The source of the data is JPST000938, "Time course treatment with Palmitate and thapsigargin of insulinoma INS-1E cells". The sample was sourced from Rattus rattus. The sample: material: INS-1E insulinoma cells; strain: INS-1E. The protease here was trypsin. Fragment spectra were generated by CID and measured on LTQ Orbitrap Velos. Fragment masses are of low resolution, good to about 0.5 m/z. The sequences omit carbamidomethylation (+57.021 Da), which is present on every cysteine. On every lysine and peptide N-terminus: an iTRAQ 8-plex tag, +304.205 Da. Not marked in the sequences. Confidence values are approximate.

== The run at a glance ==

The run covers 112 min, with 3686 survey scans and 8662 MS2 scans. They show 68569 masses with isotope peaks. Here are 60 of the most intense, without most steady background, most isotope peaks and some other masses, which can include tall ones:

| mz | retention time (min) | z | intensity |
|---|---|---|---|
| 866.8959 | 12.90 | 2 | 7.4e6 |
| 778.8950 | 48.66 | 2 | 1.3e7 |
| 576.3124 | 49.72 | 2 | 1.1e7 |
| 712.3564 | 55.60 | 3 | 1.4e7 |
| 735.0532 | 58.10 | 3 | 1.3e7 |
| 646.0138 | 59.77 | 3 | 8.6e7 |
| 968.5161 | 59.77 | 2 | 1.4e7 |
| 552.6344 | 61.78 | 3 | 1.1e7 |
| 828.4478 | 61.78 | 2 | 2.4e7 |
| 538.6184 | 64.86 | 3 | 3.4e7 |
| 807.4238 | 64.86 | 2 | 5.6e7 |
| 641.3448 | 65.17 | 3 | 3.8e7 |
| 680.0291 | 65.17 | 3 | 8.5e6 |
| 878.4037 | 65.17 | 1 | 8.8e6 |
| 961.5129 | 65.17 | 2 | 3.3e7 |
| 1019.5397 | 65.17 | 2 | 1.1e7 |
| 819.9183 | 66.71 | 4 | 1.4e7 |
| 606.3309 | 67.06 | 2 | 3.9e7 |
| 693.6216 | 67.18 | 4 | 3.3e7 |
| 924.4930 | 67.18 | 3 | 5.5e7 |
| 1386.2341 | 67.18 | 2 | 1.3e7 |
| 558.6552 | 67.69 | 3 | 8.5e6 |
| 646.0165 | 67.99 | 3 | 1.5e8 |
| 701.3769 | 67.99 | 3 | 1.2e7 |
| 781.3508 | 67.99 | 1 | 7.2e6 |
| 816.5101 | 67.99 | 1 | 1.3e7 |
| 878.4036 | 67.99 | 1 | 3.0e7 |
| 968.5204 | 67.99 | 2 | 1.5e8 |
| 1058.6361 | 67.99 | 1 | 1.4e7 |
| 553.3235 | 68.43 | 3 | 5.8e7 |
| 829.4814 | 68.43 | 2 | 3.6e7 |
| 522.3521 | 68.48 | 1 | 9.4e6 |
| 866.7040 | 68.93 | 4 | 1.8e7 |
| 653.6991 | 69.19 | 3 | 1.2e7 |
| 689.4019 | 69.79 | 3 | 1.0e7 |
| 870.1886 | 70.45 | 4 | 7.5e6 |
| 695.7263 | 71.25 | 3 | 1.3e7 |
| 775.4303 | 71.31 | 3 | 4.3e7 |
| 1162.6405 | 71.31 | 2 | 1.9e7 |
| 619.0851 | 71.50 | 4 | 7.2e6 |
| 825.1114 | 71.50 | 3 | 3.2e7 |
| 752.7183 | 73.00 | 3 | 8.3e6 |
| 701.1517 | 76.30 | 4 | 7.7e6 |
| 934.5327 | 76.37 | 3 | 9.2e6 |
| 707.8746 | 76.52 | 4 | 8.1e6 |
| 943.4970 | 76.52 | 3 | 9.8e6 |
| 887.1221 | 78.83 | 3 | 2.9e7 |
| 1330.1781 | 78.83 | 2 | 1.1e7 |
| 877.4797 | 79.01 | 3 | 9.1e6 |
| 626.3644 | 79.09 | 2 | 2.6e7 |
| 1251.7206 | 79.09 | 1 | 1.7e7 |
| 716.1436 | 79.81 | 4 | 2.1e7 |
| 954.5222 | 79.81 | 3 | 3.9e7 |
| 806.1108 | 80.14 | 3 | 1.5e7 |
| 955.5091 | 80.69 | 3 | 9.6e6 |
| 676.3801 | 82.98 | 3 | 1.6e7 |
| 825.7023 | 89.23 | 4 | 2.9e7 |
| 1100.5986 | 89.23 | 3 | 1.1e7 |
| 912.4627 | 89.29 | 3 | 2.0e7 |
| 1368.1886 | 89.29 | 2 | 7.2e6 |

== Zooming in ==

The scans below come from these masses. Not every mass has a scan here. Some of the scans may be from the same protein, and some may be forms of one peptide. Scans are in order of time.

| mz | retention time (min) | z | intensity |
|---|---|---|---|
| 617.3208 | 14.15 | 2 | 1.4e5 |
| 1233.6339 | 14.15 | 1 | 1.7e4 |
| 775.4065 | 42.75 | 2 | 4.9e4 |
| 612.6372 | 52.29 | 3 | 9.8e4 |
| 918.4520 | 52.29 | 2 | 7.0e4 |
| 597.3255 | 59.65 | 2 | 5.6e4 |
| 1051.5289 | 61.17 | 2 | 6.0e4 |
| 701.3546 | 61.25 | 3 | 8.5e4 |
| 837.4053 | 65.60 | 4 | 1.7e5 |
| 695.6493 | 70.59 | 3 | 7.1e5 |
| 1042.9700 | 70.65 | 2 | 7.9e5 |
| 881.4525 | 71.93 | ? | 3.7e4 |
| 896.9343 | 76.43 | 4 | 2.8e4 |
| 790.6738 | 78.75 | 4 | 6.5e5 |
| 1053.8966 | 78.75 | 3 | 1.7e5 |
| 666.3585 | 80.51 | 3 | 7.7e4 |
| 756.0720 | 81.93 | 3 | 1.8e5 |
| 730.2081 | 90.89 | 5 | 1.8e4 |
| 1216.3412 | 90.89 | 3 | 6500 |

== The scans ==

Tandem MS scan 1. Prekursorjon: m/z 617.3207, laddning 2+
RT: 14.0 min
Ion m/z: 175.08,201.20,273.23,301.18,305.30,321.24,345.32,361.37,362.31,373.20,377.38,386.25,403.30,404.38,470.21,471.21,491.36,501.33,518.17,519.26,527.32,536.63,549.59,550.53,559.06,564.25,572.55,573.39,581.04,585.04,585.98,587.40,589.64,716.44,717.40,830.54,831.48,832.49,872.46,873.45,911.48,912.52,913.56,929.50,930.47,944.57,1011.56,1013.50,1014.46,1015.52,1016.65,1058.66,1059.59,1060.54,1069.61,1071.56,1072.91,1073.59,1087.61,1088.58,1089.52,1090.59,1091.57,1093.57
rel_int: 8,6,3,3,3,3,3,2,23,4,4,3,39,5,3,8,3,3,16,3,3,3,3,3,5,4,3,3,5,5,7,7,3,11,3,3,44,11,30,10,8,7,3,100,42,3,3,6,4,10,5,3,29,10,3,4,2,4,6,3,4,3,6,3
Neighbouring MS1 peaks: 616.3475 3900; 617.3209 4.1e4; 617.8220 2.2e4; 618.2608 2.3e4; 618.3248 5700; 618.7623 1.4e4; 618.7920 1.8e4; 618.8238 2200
Putative peptide: GPQEDLDR
Certainty: high
Explained peaks:
175.08,y1
273.23,y2-NH3
362.31,b1
386.25,y3-NH3
403.30,y3
404.38,y3 iso1
501.33,y4-NH3
518.17,y4
519.26,y4 iso1
587.40,b3
716.44,b4
717.40,b4 iso1
831.48,b5
832.49,b5 iso1
872.46,y7
873.45,y7 iso1
944.57,b6
1059.59,b7
1060.54,b7 iso1

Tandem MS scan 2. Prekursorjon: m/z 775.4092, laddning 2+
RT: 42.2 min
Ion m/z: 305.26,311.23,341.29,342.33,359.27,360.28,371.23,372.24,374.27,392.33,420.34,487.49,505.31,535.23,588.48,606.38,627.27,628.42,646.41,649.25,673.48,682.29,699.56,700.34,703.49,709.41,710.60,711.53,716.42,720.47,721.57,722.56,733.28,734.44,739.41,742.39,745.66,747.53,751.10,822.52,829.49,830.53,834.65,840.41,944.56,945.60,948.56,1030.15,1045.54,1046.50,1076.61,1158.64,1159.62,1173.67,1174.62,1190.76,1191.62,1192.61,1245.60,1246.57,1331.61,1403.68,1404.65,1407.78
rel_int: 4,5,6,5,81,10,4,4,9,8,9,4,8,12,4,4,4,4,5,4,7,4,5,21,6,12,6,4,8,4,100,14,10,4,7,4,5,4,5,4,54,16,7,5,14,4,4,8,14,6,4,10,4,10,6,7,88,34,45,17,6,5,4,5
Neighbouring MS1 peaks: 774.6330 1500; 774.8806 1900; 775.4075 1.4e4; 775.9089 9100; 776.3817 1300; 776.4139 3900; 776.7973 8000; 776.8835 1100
Putative peptide: SLTDLNQDPSR
Certainty: high
Explained peaks:
341.29,y3-H2O
359.27,y3
360.28,y3 iso1
392.33,b1
487.49,b2-H2O
505.31,b2
588.48,b3-H2O
606.38,b3
703.49,b4-H2O
716.42,y6
721.57,b4
722.56,b4 iso1
829.49,y7
830.53,y7 iso1
834.65,b5
944.56,y8
945.60,y8 iso1
948.56,b6
1045.54,y9
1046.50,y9 iso1
1076.61,b7
1158.64,y10
1159.62,y10 iso1
1173.67,b8-H2O
1191.62,b8
1192.61,b8 iso1

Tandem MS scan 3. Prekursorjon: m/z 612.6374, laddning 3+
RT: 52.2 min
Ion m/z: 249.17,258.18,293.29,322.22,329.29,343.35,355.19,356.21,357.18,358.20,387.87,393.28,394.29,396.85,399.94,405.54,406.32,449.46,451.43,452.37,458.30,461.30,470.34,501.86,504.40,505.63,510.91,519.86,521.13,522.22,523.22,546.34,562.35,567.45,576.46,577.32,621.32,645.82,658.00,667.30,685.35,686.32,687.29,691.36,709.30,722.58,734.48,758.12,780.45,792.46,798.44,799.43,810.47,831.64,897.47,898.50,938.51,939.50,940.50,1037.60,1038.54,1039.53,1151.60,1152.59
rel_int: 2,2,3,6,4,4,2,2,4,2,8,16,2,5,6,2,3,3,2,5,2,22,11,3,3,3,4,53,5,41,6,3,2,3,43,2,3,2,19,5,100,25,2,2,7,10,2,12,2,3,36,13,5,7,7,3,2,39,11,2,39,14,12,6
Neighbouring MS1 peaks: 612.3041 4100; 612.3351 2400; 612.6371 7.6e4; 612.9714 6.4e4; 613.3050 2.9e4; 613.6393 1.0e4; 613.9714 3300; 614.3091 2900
Putative peptide: TDSTTEVIYEAM(+15.99)R
Certainty: high
Explained peaks:
322.22,y2
343.35,y5²⁺
393.28,y3
394.29,y3 iso1
399.94,y6²⁺
406.32,b1
449.46,y7²⁺
461.30,b6-H2O²⁺
470.34,b6²⁺
510.91,b7-H2O²⁺
519.86,b7²⁺
522.22,y4
523.22,y4 iso1
567.45,b8-H2O²⁺
576.46,b8²⁺
658.00,b9²⁺
667.30,y5-H2O
685.35,y5
686.32,y5 iso1
709.30,b4
722.58,b10²⁺
758.12,b11²⁺
780.45,y6-H2O
792.46,b5-H2O
798.44,y6
799.43,y6 iso1
810.47,b5
831.64,b12²⁺
897.47,y7
898.50,y7 iso1
939.50,b6
940.50,b6 iso1
1038.54,b7
1039.53,b7 iso1
1151.60,b8
1152.59,b8 iso1

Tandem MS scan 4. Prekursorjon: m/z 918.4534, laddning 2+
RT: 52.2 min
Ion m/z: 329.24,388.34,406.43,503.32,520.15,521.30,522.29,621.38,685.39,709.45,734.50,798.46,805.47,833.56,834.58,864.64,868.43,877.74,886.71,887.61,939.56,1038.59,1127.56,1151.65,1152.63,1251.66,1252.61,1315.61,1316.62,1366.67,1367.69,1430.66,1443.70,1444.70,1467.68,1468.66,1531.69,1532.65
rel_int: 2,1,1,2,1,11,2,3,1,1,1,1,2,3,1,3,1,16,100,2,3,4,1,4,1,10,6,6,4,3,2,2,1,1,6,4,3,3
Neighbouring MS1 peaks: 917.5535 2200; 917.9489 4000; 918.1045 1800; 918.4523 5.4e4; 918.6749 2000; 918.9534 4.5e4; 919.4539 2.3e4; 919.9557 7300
The same neutral mass as scan 3, at another charge and at about the same time. The peaks in common include scan 3's b4, b6, b7, b8 and y5.
Putative peptide: TDSTTEVIYEAM(+15.99)R
Certainty: fairly high
Explained peaks:
503.32,b2-H2O
521.30,b2
685.39,y5
709.45,b4
939.56,b6
1038.59,b7
1151.65,b8
1152.63,b8 iso1
1315.61,y11
1316.62,y11 iso1

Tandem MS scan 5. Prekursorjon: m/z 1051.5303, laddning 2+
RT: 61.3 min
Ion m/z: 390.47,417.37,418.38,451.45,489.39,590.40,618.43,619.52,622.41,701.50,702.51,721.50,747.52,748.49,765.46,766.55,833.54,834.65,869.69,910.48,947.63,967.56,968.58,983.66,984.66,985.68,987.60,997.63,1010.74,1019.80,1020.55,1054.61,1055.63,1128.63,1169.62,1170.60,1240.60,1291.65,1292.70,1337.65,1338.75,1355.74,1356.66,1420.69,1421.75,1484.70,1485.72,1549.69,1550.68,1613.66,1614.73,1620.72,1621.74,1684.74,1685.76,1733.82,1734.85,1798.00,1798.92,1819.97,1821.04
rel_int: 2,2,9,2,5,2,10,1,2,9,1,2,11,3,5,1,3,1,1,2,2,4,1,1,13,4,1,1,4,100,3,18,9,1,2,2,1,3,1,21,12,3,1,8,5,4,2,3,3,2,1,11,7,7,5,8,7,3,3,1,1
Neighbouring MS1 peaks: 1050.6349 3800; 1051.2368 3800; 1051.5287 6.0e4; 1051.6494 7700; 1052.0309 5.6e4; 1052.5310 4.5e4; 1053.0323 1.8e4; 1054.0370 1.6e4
Putative peptide: LAEM(+15.99)PADSGYPAYLGAR
Certainty: high
Explained peaks:
418.38,b1
489.39,b2
590.40,a3
618.43,b3
619.52,b3 iso1
747.52,y7 or b4-H2O
765.46,b4
766.55,b4 iso1
910.48,y8
967.56,y9
968.58,y9 iso1
1054.61,y10
1055.63,y10 iso1
1169.62,y11
1170.60,y11 iso1
1337.65,y13
1338.75,y13 iso1
1355.74,b10
1356.66,b10 iso1
1484.70,y14
1485.72,y14 iso1
1684.74,y16
1685.76,y16 iso1

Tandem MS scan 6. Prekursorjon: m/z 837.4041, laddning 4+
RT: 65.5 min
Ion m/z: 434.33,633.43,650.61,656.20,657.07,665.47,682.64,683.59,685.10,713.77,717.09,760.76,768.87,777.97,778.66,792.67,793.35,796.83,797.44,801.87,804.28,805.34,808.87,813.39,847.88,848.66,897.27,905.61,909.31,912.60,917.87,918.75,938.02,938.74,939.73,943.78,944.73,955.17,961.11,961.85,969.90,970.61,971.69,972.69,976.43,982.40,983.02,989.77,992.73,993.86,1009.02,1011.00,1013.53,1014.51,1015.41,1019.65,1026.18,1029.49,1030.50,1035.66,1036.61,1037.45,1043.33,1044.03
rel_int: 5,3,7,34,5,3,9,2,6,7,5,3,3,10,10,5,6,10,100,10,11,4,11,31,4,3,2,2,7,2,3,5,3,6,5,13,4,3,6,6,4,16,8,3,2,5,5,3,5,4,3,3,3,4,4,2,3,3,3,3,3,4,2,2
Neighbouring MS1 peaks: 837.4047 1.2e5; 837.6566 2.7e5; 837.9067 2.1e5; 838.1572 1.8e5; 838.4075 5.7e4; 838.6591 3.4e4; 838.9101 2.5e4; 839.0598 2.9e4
Putative peptide: EAQVNVRM(+15.99)DS(+79.97)FDEDLARPSGLLAQER
Certainty: medium
Explained peaks:
434.33,b1
633.43,b3
656.20,y12²⁺ or y17-H2O³⁺
682.64,b9²⁺
777.97,y14²⁺
813.39,parent-H3PO4⁴⁺
912.60,b13-H3PO4²⁺
943.78,y17-H3PO4²⁺
969.90,b14-H3PO4²⁺
970.61,y9
971.69,y9 iso1

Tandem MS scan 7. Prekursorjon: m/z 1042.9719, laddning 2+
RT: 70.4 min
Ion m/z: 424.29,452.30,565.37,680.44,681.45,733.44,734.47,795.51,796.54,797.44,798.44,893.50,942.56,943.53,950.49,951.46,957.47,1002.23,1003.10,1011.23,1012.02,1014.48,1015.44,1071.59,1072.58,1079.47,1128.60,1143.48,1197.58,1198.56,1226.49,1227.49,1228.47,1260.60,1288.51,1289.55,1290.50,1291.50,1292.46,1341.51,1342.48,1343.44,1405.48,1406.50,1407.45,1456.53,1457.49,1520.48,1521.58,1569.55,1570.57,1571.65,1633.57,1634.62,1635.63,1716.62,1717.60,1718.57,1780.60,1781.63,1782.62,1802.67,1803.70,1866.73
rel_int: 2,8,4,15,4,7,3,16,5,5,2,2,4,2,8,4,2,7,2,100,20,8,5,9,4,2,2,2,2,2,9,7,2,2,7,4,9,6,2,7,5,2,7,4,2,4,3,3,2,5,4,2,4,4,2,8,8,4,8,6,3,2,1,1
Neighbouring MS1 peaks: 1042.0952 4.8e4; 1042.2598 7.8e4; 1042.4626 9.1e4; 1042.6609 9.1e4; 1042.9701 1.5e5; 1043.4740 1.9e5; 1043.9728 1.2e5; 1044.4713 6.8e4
Putative peptide: FLDDFEGCPSM(+15.99)YQR
Certainty: high
Explained peaks:
424.29,a1
452.30,b1
565.37,b2
680.44,b3
681.45,b3 iso1
795.51,b4
796.54,b4 iso1
797.44,y6
798.44,y6 iso1
942.56,b5
943.53,b5 iso1
1014.48,y8
1015.44,y8 iso1
1071.59,b6
1072.58,b6 iso1
1128.60,b7
1288.51,b8
1289.55,b8 iso1
1290.50,y10
1291.50,y10 iso1
1405.48,y11
1406.50,y11 iso1
1520.48,y12
1521.58,y12 iso1
1633.57,y13
1634.62,y13 iso1

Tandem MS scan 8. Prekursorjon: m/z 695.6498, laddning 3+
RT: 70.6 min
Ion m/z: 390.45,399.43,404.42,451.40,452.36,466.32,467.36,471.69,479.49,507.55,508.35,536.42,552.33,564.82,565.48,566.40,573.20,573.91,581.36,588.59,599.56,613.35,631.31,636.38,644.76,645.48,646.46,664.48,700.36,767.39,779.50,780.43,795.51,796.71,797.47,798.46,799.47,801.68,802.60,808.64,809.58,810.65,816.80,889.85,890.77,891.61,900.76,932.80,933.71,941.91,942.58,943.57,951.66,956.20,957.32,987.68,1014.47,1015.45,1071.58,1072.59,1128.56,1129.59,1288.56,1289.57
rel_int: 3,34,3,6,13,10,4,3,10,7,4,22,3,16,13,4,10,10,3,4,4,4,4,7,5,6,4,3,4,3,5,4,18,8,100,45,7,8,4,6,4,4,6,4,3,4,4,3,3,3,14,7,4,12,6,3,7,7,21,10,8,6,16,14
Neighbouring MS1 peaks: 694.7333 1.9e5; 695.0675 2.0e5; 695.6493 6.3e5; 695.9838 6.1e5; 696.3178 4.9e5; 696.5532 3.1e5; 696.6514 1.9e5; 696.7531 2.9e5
The same neutral mass as scan 7, in a different charge state and at about the same time. Recurring here: that scan's b2, b4, b5, b6, b7, b8, y6 and y8.
Putative peptide: FLDDFEGCPSM(+15.99)YQR
Certainty: high
Explained peaks:
399.43,y6²⁺
452.36,b1
466.32,y3
467.36,y3 iso1
479.49,y7²⁺
536.42,b6²⁺
564.82,b7²⁺
565.48,b2
566.40,b2 iso1
613.35,y4
700.36,y5
779.50,y6-H2O
795.51,b4
796.71,b4 iso1
797.47,y6
798.46,y6 iso1
942.58,b5
943.57,b5 iso1
956.20,b13²⁺
1014.47,y8
1071.58,b6
1072.59,b6 iso1
1128.56,b7
1129.59,b7 iso1
1288.56,b8
1289.57,b8 iso1

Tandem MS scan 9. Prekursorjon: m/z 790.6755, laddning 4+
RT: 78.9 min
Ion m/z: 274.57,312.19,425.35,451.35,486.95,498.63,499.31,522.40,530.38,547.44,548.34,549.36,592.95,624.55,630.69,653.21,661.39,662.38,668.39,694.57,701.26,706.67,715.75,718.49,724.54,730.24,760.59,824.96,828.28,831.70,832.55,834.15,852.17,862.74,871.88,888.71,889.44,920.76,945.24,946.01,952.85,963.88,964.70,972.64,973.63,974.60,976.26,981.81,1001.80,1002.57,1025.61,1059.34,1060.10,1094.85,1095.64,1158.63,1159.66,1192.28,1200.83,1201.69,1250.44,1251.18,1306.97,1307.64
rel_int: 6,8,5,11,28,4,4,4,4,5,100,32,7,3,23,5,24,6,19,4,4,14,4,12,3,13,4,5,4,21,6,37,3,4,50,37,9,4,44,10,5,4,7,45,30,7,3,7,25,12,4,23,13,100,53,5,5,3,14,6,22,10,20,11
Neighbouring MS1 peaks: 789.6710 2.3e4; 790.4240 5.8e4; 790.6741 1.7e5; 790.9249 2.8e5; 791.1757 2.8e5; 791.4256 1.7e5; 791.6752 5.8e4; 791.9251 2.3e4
Putative peptide: YTQHQQDDDLLNLIDAPDVLPK
Certainty: high
Explained peaks:
451.35,y1
486.95,y6²⁺
522.40,y7²⁺
530.38,y2-H2O
548.34,y2
549.36,y2 iso1
661.39,y3
662.38,y3 iso1
718.49,b9²⁺
760.59,y4
831.70,b11²⁺
888.71,b12²⁺
920.76,y14²⁺
945.24,b13²⁺
972.64,y6
973.63,y6 iso1
1001.80,b14²⁺
1025.61,y7-H2O
1059.34,b15²⁺
1094.85,b16²⁺
1158.63,y8
1200.83,b18²⁺
1250.44,b19²⁺
1306.97,b20²⁺

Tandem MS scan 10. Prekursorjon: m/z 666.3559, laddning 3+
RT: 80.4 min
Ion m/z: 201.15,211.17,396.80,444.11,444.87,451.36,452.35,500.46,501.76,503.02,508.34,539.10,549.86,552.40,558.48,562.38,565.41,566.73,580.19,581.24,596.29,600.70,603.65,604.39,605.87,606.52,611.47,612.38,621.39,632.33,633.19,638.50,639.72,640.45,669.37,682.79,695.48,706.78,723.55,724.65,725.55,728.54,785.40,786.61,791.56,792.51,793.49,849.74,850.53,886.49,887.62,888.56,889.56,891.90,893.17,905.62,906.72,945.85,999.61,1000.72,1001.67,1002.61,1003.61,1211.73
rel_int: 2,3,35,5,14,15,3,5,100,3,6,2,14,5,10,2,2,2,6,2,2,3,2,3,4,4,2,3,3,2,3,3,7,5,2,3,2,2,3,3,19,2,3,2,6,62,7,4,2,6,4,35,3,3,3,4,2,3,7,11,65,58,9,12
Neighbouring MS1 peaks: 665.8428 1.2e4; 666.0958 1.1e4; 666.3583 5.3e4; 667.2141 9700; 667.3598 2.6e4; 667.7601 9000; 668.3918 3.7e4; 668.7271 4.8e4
Putative peptide: no confident match

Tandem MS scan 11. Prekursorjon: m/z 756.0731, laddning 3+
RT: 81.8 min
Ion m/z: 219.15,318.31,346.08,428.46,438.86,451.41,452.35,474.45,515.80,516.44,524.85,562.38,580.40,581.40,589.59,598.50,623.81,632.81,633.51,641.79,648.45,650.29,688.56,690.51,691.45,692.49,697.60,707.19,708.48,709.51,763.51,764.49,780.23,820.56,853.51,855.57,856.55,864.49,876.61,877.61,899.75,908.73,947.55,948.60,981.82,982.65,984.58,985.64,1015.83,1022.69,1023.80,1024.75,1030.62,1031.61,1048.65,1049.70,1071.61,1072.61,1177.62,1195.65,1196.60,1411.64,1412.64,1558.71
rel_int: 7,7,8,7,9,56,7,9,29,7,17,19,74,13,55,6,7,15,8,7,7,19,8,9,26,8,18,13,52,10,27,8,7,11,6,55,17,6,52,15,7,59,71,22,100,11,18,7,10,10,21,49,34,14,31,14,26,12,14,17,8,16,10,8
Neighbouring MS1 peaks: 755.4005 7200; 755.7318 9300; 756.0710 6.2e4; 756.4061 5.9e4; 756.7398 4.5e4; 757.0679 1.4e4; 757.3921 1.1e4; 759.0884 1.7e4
Putative peptide: TEDLLATFSEFQEK
Certainty: high
Explained peaks:
428.46,y4²⁺
438.86,b5²⁺
451.41,y1
452.35,y1 iso1
474.45,b6²⁺
515.80,b7-H2O²⁺
524.85,b7²⁺
562.38,y2-H2O
580.40,y2
581.40,y2 iso1
589.59,b8-H2O²⁺
598.50,b8²⁺
632.81,b9-H2O²⁺
641.79,b9²⁺
650.29,b3
690.51,y3-H2O
691.45,y3-NH3
692.49,y3-NH3 iso1
697.60,b10-H2O²⁺
708.48,y3
709.51,y3 iso1
763.51,b4
764.49,b4 iso1
780.23,b11²⁺
855.57,y4
856.55,y4 iso1
876.61,b5
877.61,b5 iso1
908.73,b13²⁺
947.55,b6
948.60,b6 iso1
984.58,y5
985.64,y5 iso1
1030.62,b7-H2O
1031.61,b7-H2O iso1
1048.65,b7
1049.70,b7 iso1
1071.61,y6
1072.61,y6 iso1
1177.62,b8-H2O
1195.65,b8
1196.60,b8 iso1
1411.64,b10
1412.64,b10 iso1
1558.71,b11

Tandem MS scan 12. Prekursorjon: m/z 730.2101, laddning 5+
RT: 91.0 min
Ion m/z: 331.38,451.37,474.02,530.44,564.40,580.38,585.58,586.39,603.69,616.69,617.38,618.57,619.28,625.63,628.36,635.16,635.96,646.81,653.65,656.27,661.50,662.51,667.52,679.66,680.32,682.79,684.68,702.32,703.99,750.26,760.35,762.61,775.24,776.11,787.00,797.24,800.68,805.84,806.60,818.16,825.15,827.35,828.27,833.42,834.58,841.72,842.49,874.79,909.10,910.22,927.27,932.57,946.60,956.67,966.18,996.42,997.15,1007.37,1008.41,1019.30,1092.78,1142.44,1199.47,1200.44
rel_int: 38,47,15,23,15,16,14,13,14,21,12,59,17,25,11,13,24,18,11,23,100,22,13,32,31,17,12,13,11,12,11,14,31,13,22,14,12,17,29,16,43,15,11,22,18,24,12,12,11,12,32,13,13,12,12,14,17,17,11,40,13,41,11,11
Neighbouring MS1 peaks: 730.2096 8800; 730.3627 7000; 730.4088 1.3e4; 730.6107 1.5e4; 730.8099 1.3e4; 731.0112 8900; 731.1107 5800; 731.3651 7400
Putative peptide: SNIVDLLFVKDLAFVDPDDCTPLK
Certainty: high
Explained peaks:
331.38,y3²⁺
451.37,y1
564.40,y2
619.28,b3
661.50,y3
662.51,y3 iso1
762.61,y4
833.42,b5
841.72,y12²⁺
927.27,b11²⁺
946.60,b6
1019.30,b13²⁺
1092.78,b14²⁺
1142.44,b15²⁺

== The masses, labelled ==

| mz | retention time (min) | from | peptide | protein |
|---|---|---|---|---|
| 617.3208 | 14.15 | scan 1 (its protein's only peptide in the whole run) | GPQEDLDR | Mcat (rests on one peptide) |
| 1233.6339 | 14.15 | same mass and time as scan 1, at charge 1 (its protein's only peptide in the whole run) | GPQEDLDR | Mcat (rests on one peptide) |
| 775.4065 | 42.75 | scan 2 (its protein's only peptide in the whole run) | SLTDLNQDPSR | Plppr4 (rests on one peptide) |
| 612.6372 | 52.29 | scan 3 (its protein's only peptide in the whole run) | TDSTTEVIYEAM(+15.99)R | Appl2 (rests on one peptide) |
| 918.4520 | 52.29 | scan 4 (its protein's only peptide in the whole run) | TDSTTEVIYEAM(+15.99)R | Appl2 (rests on one peptide) |
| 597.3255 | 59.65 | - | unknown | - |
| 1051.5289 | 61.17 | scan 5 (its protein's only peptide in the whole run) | LAEM(+15.99)PADSGYPAYLGAR | Atp6v1a (rests on one peptide) |
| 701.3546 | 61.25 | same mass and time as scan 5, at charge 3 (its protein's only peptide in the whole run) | LAEM(+15.99)PADSGYPAYLGAR | Atp6v1a (rests on one peptide) |
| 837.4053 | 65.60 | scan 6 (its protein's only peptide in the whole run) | EAQVNVRM(+15.99)DS(+79.97)FDEDLARPSGLLAQER (uncertain) | Thrap3, if the peptide is right (rests on one peptide) |
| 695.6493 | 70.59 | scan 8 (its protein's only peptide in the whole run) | FLDDFEGCPSM(+15.99)YQR | Ggact (rests on one peptide) |
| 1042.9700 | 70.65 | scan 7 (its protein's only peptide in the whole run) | FLDDFEGCPSM(+15.99)YQR | Ggact (rests on one peptide) |
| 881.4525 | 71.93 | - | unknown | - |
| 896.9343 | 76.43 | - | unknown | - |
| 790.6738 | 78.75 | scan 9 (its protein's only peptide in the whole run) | YTQHQQDDDLLNLIDAPDVLPK | Rhpn2 (rests on one peptide) |
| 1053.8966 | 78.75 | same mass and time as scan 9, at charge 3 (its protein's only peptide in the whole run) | YTQHQQDDDLLNLIDAPDVLPK | Rhpn2 (rests on one peptide) |
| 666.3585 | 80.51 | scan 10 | unknown | - |
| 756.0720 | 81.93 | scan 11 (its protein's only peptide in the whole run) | TEDLLATFSEFQEK | R3hcc1 (rests on one peptide) |
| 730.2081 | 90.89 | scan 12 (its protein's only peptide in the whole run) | SNIVDLLFVKDLAFVDPDDCTPLK | Cnnm2 (rests on one peptide) |
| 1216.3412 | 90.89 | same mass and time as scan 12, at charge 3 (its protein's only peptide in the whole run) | SNIVDLLFVKDLAFVDPDDCTPLK | Cnnm2 (rests on one peptide) |